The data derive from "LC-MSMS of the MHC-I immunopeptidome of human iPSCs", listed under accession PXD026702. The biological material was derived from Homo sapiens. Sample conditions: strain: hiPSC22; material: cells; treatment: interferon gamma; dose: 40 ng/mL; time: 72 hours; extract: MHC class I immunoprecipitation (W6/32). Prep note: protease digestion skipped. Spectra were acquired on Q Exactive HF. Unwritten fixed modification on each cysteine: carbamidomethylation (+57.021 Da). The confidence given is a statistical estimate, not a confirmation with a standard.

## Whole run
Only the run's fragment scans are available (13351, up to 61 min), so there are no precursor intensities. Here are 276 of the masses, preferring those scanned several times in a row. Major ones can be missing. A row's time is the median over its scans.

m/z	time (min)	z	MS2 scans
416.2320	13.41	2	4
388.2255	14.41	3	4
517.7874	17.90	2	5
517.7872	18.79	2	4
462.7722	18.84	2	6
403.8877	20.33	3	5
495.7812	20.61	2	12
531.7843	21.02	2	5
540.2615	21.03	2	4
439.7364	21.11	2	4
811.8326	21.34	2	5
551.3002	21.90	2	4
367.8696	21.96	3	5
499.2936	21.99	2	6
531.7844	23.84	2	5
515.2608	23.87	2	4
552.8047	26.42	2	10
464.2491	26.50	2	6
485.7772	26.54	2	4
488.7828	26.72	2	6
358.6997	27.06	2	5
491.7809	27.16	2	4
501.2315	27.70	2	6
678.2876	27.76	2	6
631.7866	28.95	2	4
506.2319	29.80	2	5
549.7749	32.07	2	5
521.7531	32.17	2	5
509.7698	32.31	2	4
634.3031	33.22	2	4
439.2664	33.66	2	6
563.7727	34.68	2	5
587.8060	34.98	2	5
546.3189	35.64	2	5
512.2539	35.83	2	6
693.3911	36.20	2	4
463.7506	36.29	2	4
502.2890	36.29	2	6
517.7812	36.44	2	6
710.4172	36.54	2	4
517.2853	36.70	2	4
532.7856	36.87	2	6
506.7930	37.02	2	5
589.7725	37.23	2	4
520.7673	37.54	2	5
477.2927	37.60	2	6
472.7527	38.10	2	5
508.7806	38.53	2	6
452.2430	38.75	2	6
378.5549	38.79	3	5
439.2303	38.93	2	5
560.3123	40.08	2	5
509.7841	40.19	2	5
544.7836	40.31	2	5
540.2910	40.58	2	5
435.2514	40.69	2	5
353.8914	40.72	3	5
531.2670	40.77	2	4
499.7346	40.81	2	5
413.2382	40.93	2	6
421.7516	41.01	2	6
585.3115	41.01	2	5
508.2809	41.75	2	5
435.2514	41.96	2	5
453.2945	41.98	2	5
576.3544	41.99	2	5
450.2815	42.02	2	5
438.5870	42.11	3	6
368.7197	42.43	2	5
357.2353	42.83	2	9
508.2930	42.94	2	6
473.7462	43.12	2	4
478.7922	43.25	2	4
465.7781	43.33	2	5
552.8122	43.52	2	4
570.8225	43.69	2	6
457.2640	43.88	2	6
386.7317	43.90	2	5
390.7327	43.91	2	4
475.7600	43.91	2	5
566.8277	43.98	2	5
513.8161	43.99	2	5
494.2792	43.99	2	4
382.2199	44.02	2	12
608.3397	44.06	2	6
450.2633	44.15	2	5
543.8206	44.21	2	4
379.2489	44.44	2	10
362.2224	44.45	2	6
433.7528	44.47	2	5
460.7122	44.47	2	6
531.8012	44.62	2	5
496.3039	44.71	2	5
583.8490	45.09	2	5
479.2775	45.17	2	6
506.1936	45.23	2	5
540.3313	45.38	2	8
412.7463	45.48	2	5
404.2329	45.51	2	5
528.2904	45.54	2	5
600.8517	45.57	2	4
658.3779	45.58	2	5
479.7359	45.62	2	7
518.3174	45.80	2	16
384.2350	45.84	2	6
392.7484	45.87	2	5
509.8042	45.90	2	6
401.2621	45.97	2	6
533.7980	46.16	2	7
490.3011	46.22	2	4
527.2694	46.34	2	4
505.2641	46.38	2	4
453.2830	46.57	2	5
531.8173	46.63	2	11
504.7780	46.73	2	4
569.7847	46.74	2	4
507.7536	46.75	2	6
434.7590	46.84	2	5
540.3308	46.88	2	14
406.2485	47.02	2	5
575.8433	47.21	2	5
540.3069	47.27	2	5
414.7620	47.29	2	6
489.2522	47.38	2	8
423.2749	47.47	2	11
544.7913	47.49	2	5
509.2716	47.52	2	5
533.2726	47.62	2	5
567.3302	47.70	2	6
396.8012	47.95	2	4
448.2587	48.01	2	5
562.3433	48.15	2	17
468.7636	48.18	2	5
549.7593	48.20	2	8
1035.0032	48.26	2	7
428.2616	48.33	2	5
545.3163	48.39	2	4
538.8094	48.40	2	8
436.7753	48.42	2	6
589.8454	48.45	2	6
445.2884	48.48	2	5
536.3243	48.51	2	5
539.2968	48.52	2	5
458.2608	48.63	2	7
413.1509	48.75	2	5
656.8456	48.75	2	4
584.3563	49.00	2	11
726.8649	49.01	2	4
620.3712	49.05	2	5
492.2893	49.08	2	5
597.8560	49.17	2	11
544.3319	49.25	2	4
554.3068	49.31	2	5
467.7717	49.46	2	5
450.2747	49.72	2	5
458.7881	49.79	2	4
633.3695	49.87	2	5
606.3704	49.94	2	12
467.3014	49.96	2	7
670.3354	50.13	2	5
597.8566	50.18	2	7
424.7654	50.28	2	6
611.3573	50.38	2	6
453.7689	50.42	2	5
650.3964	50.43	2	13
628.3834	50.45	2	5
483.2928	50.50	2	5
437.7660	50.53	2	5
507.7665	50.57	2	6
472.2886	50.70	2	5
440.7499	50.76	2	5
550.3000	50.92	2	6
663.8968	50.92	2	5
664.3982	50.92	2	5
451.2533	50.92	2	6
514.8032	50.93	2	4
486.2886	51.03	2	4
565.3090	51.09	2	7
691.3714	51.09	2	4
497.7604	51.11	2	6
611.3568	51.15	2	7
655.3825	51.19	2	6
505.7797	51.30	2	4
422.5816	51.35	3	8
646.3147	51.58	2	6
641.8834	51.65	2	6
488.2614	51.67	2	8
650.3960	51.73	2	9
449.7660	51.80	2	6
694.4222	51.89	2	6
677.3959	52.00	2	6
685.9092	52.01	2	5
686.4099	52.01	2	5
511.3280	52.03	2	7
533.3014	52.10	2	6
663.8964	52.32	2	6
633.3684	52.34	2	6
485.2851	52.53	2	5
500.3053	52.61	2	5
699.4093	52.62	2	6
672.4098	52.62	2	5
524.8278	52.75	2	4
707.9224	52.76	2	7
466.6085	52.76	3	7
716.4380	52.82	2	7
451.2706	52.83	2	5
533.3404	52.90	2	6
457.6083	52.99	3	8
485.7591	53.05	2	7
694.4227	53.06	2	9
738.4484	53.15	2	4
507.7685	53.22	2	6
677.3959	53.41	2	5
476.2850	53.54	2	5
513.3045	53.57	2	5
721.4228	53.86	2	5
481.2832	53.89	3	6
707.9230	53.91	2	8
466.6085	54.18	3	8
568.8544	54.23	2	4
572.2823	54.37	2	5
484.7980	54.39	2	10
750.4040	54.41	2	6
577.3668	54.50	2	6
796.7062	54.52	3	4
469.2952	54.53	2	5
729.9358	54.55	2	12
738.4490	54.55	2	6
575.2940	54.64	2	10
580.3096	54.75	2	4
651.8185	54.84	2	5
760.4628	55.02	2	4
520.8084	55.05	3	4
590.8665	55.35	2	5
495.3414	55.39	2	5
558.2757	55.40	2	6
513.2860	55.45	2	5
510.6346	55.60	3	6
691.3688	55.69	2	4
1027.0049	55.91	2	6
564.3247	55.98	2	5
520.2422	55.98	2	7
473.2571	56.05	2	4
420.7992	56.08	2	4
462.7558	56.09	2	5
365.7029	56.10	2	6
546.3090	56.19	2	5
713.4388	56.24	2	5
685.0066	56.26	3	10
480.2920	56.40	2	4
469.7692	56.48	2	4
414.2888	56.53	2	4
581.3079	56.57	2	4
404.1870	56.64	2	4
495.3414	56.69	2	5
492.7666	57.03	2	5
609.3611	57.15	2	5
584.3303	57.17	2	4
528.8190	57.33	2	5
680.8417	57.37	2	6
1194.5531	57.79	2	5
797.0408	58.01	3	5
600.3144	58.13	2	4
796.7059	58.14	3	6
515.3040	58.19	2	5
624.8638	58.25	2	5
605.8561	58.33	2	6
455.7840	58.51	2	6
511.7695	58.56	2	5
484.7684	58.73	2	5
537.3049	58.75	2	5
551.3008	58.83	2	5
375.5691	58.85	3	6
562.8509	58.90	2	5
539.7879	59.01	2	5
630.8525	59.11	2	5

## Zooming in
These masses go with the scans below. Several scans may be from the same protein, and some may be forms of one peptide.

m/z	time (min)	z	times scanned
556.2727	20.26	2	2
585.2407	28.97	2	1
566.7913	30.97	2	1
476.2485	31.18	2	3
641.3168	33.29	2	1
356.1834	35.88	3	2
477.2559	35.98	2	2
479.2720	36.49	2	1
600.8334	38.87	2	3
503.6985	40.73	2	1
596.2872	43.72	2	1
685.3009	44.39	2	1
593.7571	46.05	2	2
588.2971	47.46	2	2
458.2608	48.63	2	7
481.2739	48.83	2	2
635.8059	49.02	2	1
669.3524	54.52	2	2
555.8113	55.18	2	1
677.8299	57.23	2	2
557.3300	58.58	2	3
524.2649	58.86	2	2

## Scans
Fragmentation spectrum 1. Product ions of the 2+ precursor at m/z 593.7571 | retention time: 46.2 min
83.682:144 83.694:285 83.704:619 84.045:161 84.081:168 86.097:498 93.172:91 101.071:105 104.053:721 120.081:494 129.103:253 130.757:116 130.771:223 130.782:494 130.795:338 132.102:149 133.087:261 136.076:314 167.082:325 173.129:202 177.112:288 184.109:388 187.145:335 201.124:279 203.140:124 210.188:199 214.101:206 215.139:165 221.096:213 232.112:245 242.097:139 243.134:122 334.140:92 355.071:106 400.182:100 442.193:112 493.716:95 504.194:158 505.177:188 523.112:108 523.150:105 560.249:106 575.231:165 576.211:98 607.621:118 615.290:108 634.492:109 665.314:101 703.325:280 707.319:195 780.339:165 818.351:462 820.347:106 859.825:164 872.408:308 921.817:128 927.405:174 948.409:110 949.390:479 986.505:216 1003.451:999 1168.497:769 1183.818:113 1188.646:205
Fragment matches:
y2: 221.10
y6: 665.31
y7: 780.34
y8: 927.41
b2-H2O: 242.10
b4-H2O: 504.19
b4-NH3: 505.18
b5-H2O: 575.23
b5-NH3: 576.21
b6-H2O: 703.33
b7-NH3: 818.35
b8-H2O: 948.41
b8-NH3: 949.39
a1: 101.07
a2: 232.11
FDA internal: 334.14
imm. Q-NH3: 84.05
imm. K-NH3: 84.08
imm. M: 104.05
imm. F: 120.08
Best hit: QMFDAKNMMA
Est. probability: 0.90

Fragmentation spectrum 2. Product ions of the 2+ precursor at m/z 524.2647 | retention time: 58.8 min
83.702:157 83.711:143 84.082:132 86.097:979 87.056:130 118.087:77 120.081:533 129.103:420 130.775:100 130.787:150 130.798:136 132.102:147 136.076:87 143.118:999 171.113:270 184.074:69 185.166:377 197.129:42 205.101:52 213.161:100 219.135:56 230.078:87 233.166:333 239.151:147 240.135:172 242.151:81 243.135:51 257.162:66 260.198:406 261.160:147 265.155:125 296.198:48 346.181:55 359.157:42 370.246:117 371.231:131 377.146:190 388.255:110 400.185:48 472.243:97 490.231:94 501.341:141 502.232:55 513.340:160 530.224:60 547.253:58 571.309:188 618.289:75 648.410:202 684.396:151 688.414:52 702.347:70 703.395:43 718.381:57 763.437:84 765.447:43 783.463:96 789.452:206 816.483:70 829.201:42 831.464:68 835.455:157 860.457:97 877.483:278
Fragment matches:
y1: 118.09
b3: 346.18
b6: 702.35
a2: 205.10
imm. L/I: 86.10
imm. N: 87.06
Best hit: TMIEINPMV
Est. probability: 0.50
Further peaks fit a co-eluting peptide: VLDDKLVFV, charge 2, m/z 524.31; its peaks: b2 213.16, y2 265.16, b5 571.31, b6 684.40, b7 783.46, y7 835.46

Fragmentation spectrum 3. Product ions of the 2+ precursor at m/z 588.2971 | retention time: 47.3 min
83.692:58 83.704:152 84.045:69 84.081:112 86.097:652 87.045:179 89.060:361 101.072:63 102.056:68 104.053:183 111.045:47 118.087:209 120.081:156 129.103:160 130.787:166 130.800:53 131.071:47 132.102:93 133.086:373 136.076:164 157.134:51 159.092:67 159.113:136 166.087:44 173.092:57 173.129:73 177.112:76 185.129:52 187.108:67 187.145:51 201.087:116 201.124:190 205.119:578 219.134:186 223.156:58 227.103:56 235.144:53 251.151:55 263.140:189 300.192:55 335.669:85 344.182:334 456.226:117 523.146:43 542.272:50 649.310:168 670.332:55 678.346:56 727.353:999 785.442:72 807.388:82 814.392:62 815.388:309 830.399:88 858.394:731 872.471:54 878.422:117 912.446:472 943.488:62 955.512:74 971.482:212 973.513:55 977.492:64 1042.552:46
Fragment matches:
y1: 118.09
y2: 205.12
b2: 251.15
b4: 542.27
b5: 670.33
b5++: 335.67
b6: 727.35
b7: 858.39
b8: 971.48
y2-H2O: 187.11
y3-H2O: 300.19
a2: 223.16
a7: 830.40
a8: 943.49
LS-CO internal: 173.13
LS internal: 201.12
imm. Q-NH3: 84.05
imm. L/I: 86.10
imm. Q: 101.07
imm. M: 104.05
imm. Y: 136.08
Best hit: HLYQQGMLSV
Est. probability: 0.99

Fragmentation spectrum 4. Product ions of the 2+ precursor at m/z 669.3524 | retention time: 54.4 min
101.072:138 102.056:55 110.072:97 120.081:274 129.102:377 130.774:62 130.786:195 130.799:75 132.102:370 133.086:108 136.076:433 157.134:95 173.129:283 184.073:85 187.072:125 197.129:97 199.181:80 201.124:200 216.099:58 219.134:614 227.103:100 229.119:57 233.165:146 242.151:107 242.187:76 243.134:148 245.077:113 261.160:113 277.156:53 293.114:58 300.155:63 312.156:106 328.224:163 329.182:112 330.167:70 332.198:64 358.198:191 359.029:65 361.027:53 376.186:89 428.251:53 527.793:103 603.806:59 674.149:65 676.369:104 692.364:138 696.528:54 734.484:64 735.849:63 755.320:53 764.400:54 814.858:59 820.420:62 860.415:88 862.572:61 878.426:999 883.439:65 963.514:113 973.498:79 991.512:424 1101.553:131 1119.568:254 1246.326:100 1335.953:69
Fragment matches:
y1: 132.10
y2: 219.13
b2: 187.07
b3: 300.16
b4: 428.25
b6: 676.37
b8: 878.43
b9: 991.51
b10: 1119.57
b11++: 603.81
y2-H2O: 201.12
y3-H2O: 329.18
y3-NH3: 330.17
b8-H2O: 860.42
b9-H2O: 973.50
b10-H2O: 1101.55
a9: 963.51
QS internal: 216.10
DL internal: 229.12
LQ internal: 242.15
IK internal: 242.19
EI internal: 243.13
imm. Q: 101.07
imm. E: 102.06
imm. F: 120.08
Best hit: GEIKTFSDLQSL
Est. probability: 0.99

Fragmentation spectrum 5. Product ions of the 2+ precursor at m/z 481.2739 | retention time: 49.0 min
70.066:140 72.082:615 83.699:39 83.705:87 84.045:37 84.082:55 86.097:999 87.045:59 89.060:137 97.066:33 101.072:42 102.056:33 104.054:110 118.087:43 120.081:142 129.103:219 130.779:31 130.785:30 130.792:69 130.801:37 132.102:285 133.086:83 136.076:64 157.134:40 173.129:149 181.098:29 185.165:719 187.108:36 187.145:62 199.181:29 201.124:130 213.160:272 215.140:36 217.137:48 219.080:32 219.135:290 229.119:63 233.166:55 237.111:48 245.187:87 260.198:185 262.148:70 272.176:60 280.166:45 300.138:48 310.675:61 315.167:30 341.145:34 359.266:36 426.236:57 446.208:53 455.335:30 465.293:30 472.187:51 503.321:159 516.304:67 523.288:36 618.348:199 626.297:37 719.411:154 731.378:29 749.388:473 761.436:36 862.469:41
Fragment matches:
y1: 132.10
y2: 260.20
y3: 359.27
y5: 503.32
y6: 618.35
y7: 749.39
y8: 862.47
b2: 213.16
y4-NH3++: 215.14
y7-H2O: 731.38
a2: 185.17
SV internal: 187.11
imm. V: 72.08
imm. K-NH3: 84.08
imm. L/I: 86.10
imm. M: 104.05
Best hit: VLMDGSVKL
Est. probability: 0.99

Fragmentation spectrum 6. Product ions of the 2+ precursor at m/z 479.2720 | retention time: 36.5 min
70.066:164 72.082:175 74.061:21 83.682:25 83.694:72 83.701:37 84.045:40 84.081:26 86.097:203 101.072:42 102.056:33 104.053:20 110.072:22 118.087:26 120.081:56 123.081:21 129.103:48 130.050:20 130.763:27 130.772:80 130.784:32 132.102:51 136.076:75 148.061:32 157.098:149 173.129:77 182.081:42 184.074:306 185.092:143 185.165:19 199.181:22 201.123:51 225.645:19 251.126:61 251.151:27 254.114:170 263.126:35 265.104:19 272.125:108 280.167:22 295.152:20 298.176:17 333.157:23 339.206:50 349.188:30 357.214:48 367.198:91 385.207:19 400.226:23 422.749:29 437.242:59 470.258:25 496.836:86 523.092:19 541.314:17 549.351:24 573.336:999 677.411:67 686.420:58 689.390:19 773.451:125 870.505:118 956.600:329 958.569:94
Fragment matches:
y1: 132.10
y5: 573.34
y6: 686.42
y7: 773.45
y8: 870.51
b2: 185.09
b3: 272.13
b4: 385.21
b3-H2O: 254.11
b4-H2O: 367.20
a2: 157.10
a4: 357.21
SL-CO internal: 173.13
SL internal: 201.12
PSL-H2O internal: 280.17
PSL internal: 298.18
imm. P: 70.07
imm. T: 74.06
imm. L/I: 86.10
Best hit: SPSLPSRTL
Est. probability: 0.99

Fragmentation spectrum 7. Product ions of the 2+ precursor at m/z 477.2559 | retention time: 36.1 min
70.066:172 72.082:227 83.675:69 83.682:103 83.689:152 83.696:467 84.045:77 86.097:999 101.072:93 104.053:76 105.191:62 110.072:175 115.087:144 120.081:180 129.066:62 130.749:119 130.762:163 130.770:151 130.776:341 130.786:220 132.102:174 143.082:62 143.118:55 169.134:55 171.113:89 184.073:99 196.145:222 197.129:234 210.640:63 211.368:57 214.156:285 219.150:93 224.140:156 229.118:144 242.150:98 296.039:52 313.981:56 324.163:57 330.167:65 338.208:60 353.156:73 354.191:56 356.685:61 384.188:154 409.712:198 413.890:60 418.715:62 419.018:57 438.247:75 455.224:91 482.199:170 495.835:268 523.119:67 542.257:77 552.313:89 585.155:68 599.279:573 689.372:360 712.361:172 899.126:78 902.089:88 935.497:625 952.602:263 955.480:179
Fragment matches:
y3: 384.19
y4: 455.22
y5: 542.26
y6: 599.28
y7: 712.36
y7++: 356.69
b2: 242.15
b7++: 354.19
b8++: 418.72
y2-H2O: 229.12
b2-H2O: 224.14
b3-NH3: 338.21
b6-H2O: 552.31
b7-H2O: 689.37
b8-H2O++: 409.71
a1: 101.07
a2: 214.16
LG-CO internal: 143.12
LG internal: 171.11
GSAH internal: 353.16
imm. V: 72.08
imm. E-H2O: 84.05
imm. L/I: 86.10
imm. H: 110.07
Best hit: QLLGSAHEV
Est. probability: 0.99

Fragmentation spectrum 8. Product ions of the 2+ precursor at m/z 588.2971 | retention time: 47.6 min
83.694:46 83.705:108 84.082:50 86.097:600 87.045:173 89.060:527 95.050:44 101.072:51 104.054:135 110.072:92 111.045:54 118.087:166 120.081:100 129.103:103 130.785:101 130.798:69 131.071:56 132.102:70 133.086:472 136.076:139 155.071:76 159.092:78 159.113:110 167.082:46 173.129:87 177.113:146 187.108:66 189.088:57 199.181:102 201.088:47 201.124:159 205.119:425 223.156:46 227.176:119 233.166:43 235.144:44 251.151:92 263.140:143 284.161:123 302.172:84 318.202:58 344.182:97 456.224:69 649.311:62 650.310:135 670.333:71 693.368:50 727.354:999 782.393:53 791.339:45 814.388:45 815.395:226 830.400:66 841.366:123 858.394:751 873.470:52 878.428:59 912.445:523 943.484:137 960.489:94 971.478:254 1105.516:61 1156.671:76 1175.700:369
Same precursor as scan 3 and at about the same time. Shared peaks include scan 3's b2, b5, b6, b7, b8, y1 and y2.
Fragment matches:
y1: 118.09
y2: 205.12
y3: 318.20
b2: 251.15
b5: 670.33
b6: 727.35
b7: 858.39
b8: 971.48
y2-H2O: 187.11
b7-NH3: 841.37
a2: 223.16
a7: 830.40
a8: 943.48
LS-CO internal: 173.13
LS internal: 201.12
imm. L/I: 86.10
imm. Q: 101.07
imm. M: 104.05
imm. H: 110.07
imm. Y: 136.08
Best hit: HLYQQGMLSV
Est. probability: 0.99

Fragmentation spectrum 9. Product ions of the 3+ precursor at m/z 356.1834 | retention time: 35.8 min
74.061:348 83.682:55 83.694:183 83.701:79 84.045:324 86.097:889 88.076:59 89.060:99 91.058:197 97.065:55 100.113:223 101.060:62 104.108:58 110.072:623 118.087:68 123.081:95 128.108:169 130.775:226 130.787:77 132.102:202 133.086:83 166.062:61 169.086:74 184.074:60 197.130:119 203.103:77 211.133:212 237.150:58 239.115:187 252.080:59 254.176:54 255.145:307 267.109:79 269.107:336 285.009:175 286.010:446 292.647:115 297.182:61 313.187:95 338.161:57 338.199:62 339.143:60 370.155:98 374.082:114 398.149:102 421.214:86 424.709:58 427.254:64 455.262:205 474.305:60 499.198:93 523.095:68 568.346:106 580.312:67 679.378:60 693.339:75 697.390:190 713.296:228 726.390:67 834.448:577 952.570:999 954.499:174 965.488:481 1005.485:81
Fragment matches:
y1: 118.09
y2: 255.15
y4: 455.26
y5: 568.35
y6: 697.39
y7: 834.45
y8: 965.49
b3: 370.16
b4: 499.20
y6-H2O: 679.38
b6-H2O: 693.34
a1: 74.06
MHE internal: 398.15
imm. E-H2O: 84.05
imm. L/I: 86.10
imm. H: 110.07
Best hit: TMHELVTHV
Est. probability: 0.99

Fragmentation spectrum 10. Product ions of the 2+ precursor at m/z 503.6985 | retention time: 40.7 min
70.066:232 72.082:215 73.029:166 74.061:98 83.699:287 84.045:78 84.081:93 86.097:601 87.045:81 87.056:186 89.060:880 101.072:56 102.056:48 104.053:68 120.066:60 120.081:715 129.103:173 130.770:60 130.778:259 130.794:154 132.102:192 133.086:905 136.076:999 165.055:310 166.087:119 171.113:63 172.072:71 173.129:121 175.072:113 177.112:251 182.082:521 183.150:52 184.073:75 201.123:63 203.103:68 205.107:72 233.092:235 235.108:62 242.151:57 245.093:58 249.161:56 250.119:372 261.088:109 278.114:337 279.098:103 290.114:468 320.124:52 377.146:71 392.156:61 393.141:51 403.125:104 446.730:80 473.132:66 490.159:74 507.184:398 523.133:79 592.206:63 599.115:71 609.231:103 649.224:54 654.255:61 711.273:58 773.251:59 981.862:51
Fragment matches:
y1: 182.08
b2: 278.11
b3: 392.16
b4: 507.18
b5: 654.26
b6: 711.27
y2-NH3: 279.10
b2-NH3: 261.09
b4-NH3: 490.16
a1: 87.06
a2: 250.12
DFG internal: 320.12
NDF internal: 377.15
YND internal: 393.14
imm. F: 120.08
imm. Y: 136.08
Best hit: NYNDFGNY
Est. probability: 0.99

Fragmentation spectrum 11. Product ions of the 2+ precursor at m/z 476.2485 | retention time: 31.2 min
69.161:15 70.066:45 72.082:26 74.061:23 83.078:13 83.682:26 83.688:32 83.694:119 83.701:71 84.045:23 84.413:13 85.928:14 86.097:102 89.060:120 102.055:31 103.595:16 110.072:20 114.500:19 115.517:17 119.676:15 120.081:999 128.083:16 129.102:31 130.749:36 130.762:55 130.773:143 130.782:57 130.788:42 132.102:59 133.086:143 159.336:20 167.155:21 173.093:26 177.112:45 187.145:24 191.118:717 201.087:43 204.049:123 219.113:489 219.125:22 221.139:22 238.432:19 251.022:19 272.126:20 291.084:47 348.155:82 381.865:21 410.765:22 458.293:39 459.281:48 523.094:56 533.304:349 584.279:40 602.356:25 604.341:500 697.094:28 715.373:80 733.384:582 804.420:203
Fragment matches:
y1: 132.10
y5: 533.30
y6: 604.34
y7: 733.38
y8: 804.42
b2: 219.11
b3: 348.16
y7-H2O: 715.37
a2: 191.12
AE-CO internal: 173.09
AE internal: 201.09
AEA internal: 272.13
imm. T: 74.06
imm. E-H2O: 84.05
imm. L/I: 86.10
imm. E: 102.06
imm. F: 120.08
Best hit: FAEAGRSTL
Est. probability: 0.99

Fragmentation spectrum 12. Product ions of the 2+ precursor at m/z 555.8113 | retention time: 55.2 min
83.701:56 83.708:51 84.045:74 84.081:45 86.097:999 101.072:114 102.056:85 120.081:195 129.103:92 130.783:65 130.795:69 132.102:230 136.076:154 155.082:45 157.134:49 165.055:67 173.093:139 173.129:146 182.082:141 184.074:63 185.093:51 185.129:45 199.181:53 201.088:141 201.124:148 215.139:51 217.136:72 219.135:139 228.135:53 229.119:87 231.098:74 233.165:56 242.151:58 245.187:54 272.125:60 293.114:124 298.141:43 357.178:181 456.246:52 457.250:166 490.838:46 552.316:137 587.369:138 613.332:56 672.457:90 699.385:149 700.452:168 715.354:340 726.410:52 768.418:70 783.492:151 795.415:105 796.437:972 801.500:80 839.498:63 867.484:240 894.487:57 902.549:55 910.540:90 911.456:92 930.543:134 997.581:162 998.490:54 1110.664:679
Fragment matches:
y1: 132.10
y2: 219.14
y6: 613.33
y7: 726.41
y8: 839.50
y9: 910.54
b2: 201.09
b3: 272.13
y2-H2O: 201.12
a2: 173.09
imm. E-H2O: 84.05
imm. L/I: 86.10
imm. E: 102.06
Best hit: AEAIIHGLSSL
Est. probability: 0.99

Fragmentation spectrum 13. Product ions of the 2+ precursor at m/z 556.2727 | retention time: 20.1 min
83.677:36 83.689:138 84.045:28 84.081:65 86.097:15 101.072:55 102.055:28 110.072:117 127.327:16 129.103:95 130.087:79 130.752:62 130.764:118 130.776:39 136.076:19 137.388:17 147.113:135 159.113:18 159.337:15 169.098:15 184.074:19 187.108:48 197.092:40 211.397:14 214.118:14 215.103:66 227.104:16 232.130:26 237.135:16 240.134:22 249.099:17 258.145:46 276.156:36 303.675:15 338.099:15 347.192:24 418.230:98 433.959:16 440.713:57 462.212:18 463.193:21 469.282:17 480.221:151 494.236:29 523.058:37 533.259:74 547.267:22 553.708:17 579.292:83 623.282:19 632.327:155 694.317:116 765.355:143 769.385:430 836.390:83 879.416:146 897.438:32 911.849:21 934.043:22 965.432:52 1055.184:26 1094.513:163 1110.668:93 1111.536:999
Fragment matches:
y3: 347.19
y5: 533.26
y6: 632.33
y7: 769.39
b4: 480.22
b5: 579.29
b7: 765.36
b4-NH3: 463.19
prec-H2O++: 547.27
prec: 1111.54
imm. E-H2O: 84.05
imm. L/I: 86.10
imm. Q: 101.07
imm. E: 102.06
imm. H: 110.07
Best hit: VENHVADQLS
Est. probability: 0.90

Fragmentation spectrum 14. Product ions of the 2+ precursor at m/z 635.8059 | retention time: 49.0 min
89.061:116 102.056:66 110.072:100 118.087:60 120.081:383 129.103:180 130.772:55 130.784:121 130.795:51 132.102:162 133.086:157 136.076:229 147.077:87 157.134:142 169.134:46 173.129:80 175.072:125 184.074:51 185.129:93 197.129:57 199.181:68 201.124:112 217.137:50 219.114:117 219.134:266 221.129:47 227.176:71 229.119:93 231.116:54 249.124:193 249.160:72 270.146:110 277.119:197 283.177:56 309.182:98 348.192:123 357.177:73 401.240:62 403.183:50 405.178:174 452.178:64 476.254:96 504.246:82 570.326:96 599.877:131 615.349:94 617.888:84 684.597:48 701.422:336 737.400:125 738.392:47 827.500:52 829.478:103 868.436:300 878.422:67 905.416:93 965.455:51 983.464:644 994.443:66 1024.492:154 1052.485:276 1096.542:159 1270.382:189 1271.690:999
Fragment matches:
y1: 118.09
y2: 219.13
y6: 737.40
y7: 868.44
y8: 983.46
y9: 1096.54
b2: 175.07
b4: 403.18
b8: 905.42
b9: 1052.49
y2-H2O: 201.12
y3-H2O: 348.19
y8-H2O: 965.46
b3-H2O: 270.15
a2: 147.08
a9: 1024.49
imm. F: 120.08
Best hit: SSLDMNRTFTV
Est. probability: 0.99

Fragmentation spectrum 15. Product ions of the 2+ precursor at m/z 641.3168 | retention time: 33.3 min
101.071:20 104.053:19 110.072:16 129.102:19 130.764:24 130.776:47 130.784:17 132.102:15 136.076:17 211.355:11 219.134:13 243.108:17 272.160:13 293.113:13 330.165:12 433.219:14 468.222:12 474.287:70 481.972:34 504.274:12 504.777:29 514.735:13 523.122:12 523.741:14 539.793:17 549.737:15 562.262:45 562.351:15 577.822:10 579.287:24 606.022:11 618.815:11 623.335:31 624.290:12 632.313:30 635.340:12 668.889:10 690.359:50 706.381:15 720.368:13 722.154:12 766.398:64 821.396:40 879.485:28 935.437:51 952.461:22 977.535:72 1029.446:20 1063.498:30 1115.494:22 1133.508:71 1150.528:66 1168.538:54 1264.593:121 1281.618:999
Fragment matches:
y1: 132.10
y2: 219.13
y6: 720.37
b3: 433.22
b4: 562.26
b5: 690.36
b6: 821.40
b7: 935.44
b7++: 468.22
b8: 1063.50
b9: 1150.53
y3-NH3: 330.17
b8-NH3++: 523.74
b9-NH3: 1133.51
prec-H2O++: 632.31
prec: 1281.62
imm. Q: 101.07
imm. M: 104.05
Best hit: REFEKMNQSL
Est. probability: 0.99

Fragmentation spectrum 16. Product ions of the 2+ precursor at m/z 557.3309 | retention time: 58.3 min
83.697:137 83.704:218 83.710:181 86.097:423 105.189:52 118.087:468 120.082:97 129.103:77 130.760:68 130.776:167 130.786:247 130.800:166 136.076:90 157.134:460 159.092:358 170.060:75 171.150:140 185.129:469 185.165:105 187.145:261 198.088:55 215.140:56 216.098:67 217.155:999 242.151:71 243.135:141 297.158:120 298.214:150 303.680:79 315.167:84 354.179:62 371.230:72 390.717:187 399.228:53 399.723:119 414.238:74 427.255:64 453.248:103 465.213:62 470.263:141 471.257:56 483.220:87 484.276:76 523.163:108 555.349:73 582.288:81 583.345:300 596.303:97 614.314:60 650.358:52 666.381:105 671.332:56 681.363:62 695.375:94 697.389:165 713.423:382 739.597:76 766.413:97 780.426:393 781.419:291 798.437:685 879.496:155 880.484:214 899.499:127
Fragment matches:
y1: 118.09
y2: 217.16
b2: 185.13
b3: 298.21
b4: 427.26
b5: 484.28
b6: 583.35
b7: 697.39
b8: 798.44
b8-H2O: 780.43
b8-NH3: 781.42
b9-H2O: 879.50
b9-NH3: 880.48
a2: 157.13
a6: 555.35
NT-H2O internal: 198.09
LE-CO internal: 215.14
NT internal: 216.10
LE internal: 243.14
VNT-H2O internal: 297.16
VNT internal: 315.17
VNTV internal: 414.24
imm. L/I: 86.10
Best hit: ALLEGVNTVVV
Est. probability: 0.99

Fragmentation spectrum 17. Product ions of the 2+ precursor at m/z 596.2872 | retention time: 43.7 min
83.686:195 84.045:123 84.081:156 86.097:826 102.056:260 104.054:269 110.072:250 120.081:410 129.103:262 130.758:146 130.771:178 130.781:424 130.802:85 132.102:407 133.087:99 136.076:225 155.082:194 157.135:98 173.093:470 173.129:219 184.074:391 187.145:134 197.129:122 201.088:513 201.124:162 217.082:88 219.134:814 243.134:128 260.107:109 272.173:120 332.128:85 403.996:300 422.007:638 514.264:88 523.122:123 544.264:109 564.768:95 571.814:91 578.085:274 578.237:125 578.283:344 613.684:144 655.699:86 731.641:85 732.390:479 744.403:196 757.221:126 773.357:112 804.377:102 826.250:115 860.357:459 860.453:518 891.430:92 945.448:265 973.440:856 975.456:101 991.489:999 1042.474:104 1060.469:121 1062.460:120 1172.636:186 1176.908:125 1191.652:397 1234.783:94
Fragment matches:
y1: 132.10
y2: 219.13
y6: 732.39
y7: 860.45
y8: 991.49
b2: 201.09
b3: 332.13
b7: 860.36
b8: 973.44
b9: 1060.47
y2-H2O: 201.12
b9-H2O: 1042.47
a2: 173.09
a8: 945.45
EL internal: 243.13
MQ internal: 260.11
DREL internal: 514.26
imm. E-H2O: 84.05
imm. L/I: 86.10
imm. E: 102.06
imm. M: 104.05
Best hit: AEMQDRELSL
Est. probability: 0.99

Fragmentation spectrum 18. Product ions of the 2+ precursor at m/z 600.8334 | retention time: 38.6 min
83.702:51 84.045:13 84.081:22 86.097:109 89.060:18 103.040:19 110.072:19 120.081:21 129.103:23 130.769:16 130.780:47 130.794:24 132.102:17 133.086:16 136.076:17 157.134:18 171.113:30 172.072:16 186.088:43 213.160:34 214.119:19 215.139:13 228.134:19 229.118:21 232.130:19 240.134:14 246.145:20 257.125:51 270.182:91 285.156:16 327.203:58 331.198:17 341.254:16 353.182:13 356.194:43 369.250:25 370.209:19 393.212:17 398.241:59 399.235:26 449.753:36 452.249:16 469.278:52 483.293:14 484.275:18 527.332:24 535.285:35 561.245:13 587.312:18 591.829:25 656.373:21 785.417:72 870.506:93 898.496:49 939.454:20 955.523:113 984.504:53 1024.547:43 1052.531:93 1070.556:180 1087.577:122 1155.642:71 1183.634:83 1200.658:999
Fragment matches:
y1: 132.10
y2: 246.15
b3: 399.24
b4: 527.33
b5: 656.37
b6: 785.42
b6++: 393.21
b7: 898.50
b7++: 449.75
b8: 955.52
b9++: 535.29
y2-H2O: 228.13
y2-NH3: 229.12
y3-H2O: 285.16
y4-H2O: 398.24
b9-NH3: 1052.53
a7: 870.51
prec-H2O++: 591.83
prec: 1200.66
imm. E-H2O: 84.05
imm. K-NH3: 84.08
imm. L/I: 86.10
Best hit: REIKEEIGNL
Est. probability: 0.98

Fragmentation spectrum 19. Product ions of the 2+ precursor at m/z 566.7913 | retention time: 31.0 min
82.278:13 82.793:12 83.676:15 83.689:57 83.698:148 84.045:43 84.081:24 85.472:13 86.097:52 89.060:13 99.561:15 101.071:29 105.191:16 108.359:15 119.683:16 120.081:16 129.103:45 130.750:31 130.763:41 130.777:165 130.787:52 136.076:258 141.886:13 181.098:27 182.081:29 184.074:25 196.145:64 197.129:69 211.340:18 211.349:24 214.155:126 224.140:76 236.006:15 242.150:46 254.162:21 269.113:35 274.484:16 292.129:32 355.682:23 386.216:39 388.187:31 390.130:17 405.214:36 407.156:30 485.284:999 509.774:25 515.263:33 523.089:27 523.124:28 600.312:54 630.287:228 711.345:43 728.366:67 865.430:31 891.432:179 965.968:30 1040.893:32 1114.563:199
Fragment matches:
y4: 485.28
y5: 600.31
y6: 728.37
y7: 891.43
b2: 242.15
b3: 405.21
y6-NH3: 711.35
y6-H2O++: 355.68
b2-H2O: 224.14
b3-NH3: 388.19
b4-H2O: 515.26
b5-H2O: 630.29
a1: 101.07
a2: 214.16
PR internal: 254.16
YQ internal: 292.13
YQD internal: 407.16
imm. Q-NH3: 84.05
imm. L/I: 86.10
imm. Y: 136.08
Best hit: QLYQDPRNV
Est. probability: 0.99

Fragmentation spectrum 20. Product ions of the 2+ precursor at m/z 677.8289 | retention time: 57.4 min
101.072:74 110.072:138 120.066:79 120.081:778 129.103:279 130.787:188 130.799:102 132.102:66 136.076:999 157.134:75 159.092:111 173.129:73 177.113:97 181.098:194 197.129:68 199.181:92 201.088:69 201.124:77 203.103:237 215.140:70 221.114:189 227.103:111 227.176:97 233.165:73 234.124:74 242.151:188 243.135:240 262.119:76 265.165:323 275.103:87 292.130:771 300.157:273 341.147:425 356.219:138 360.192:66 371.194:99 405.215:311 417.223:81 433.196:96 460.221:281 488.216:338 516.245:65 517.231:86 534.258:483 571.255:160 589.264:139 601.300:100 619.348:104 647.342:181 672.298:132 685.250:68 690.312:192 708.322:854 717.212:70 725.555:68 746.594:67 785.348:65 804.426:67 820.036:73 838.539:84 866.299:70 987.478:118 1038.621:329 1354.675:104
Fragment matches:
y1: 120.07
y2: 221.11
y6: 708.32
b2: 292.13
b3: 405.22
b4: 534.26
b5: 647.34
b8: 987.48
y2-H2O: 203.10
y6-H2O: 690.31
b2-NH3: 275.10
b4-H2O: 516.25
b4-NH3: 517.23
a5: 619.35
LE-CO internal: 215.14
PE internal: 227.10
NF-CO internal: 234.12
QL internal: 242.15
LE internal: 243.14
NF internal: 262.12
PEN internal: 341.15
LEI internal: 356.22
QLE internal: 371.19
PENF internal: 488.22
PENFT internal: 589.26
imm. Q: 101.07
imm. F: 120.08
imm. Y: 136.08
Best hit: YQLEIPENFTT
Est. probability: 0.99

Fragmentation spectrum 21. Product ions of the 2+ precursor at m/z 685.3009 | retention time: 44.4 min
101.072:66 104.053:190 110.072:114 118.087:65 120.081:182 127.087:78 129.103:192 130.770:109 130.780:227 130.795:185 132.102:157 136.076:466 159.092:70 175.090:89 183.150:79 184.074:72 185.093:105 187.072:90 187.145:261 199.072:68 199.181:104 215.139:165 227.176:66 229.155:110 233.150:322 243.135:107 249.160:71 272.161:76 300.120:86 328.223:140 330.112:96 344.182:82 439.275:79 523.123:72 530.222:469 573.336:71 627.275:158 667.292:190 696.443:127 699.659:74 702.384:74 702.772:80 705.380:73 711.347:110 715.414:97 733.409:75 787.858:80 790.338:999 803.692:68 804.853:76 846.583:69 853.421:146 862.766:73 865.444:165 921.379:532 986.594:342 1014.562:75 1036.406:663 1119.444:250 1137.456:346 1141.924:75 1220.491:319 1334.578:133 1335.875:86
Fragment matches:
y1: 132.10
y2: 233.15
b4: 530.22
b5: 627.28
b6: 790.34
b7: 921.38
b8: 1036.41
b9: 1137.46
y2-H2O: 215.14
b9-H2O: 1119.44
b10-H2O: 1220.49
imm. M: 104.05
imm. Y: 136.08
Best hit: REEDPYMDTTL
Est. probability: 0.99

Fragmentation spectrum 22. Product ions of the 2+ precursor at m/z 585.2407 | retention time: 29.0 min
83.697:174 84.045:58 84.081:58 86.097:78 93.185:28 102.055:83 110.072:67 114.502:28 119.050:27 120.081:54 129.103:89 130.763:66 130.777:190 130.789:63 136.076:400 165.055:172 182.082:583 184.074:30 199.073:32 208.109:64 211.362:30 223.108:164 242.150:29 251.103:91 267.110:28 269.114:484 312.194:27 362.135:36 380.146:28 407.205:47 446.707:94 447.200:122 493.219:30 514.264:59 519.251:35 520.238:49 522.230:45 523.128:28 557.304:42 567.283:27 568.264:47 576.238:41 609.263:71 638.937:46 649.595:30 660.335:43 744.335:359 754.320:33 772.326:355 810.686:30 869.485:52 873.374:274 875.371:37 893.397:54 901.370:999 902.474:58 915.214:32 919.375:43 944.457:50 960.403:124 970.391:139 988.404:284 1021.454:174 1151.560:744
Fragment matches:
y1: 182.08
y2: 269.11
y7: 919.38
b2: 251.10
b3: 407.21
b4: 522.23
b5: 609.26
b6: 772.33
b7: 901.37
b8: 988.40
y3-H2O: 380.15
b6-H2O: 754.32
b8-H2O: 970.39
a2: 223.11
a6: 744.34
a7: 873.37
a8: 960.40
prec-H2O++: 576.24
imm. E-H2O: 84.05
imm. E: 102.06
imm. Y: 136.08
Best hit: SYRDSYESY
Est. probability: 0.99

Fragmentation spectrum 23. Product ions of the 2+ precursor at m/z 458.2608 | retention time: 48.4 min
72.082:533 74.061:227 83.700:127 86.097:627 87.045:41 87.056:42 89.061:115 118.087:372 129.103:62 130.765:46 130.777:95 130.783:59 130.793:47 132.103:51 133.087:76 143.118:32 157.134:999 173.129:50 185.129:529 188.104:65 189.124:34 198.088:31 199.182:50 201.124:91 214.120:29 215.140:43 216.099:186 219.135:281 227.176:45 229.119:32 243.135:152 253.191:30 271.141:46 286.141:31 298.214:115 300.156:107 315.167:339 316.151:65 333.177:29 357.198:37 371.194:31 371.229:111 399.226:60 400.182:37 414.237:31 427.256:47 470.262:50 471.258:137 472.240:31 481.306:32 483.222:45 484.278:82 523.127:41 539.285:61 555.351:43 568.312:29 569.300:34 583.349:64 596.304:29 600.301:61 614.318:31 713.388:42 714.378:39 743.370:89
Relative to scan 16, the neutral mass is about 198.14 Da lighter. Shared peaks include that scan's b2, b3, b4, b5, b6 and y1.
Fragment matches:
y1: 118.09
y2: 219.14
y3: 333.18
b2: 185.13
b3: 298.21
b4: 427.26
b5: 484.28
b6: 583.35
y2-H2O: 201.12
y3-H2O: 315.17
y3-NH3: 316.15
y4-H2O: 414.24
y5-H2O: 471.26
y5-NH3: 472.24
y6-H2O: 600.30
y7-H2O: 713.39
a2: 157.13
a6: 555.35
NT-CO internal: 188.10
NT-H2O internal: 198.09
LL-CO internal: 199.18
VN internal: 214.12
LE-CO internal: 215.14
NT internal: 216.10
LL internal: 227.18
LE internal: 243.14
GVN internal: 271.14
EGV internal: 286.14
LEG internal: 300.16
LEGV internal: 399.23
EGVN internal: 400.18
imm. V: 72.08
imm. T: 74.06
imm. L/I: 86.10
imm. N: 87.06
Best hit: ALLEGVNTV
Est. probability: 0.99

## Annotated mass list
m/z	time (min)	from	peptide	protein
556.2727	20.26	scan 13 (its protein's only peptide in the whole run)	VENHVADQLS	INTS6 (rests on one peptide)
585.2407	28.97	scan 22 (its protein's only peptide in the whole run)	SYRDSYESY	RBMX (or a close relative) (rests on one peptide)
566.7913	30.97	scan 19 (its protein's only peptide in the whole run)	QLYQDPRNV	TMEM14B (or a close relative) (rests on one peptide)
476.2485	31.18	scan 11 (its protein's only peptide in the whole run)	FAEAGRSTL	PIF1 (rests on one peptide)
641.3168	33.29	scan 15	REFEKMNQSL	MSH6
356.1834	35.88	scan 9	TMHELVTHV	ZIC2 (or a close relative)
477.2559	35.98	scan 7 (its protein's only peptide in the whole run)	QLLGSAHEV	SPTAN1 (rests on one peptide)
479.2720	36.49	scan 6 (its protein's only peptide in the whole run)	SPSLPSRTL	DEPDC5 (rests on one peptide)
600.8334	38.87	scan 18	REIKEEIGNL	L1TD1
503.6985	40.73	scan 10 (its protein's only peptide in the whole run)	NYNDFGNY	HNRNPA2B1 (or a close relative) (rests on one peptide)
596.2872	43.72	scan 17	AEMQDRELSL	ZIC2
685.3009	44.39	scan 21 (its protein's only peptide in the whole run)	REEDPYMDTTL	HPS3 (rests on one peptide)
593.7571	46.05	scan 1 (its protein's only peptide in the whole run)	QMFDAKNMMA	TUBB4B (or a close relative) (rests on one peptide)
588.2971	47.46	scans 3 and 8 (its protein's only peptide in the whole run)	HLYQQGMLSV	RMND5B (rests on one peptide)
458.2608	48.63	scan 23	ALLEGVNTV	DPPA4
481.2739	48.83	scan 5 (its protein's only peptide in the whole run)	VLMDGSVKL	MAP4K1 (rests on one peptide)
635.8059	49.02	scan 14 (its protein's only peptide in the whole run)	SSLDMNRTFTV	REPS1 (rests on one peptide)
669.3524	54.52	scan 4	GEIKTFSDLQSL	L1TD1
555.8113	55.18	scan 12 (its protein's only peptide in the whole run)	AEAIIHGLSSL	TERF1 (rests on one peptide)
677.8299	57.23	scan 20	YQLEIPENFTT	MSH6
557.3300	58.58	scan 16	ALLEGVNTVVV	DPPA4
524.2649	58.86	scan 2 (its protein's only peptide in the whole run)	TMIEINPMV (only a guess)	SUCLA2, if the peptide is right (rests on one peptide)

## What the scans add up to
- Scans 4 and 18: 2 peptides of LINE-1 type transposase domain-containing protein 1 (L1TD1, Q5T7N2). These scans cover residues 288-299 and 626-635 of its 865 residues.
- Scans 9 and 17: 2 peptides of Zinc finger protein ZIC 2 (ZIC2, O95409). These scans cover residues 33-42 and 279-287 of its 532 residues. 1 of the peptides could also come from a close relative.
- Scans 15 and 20: 2 peptides of DNA mismatch repair protein Msh6 (MSH6, P52701). These scans cover residues 977-987 and 1321-1330 of its 1360 residues.
- Scans 16 and 23: 2 peptides of Developmental pluripotency-associated protein 4 (DPPA4, Q7L190). These scans cover residues 184-194 of its 304 residues.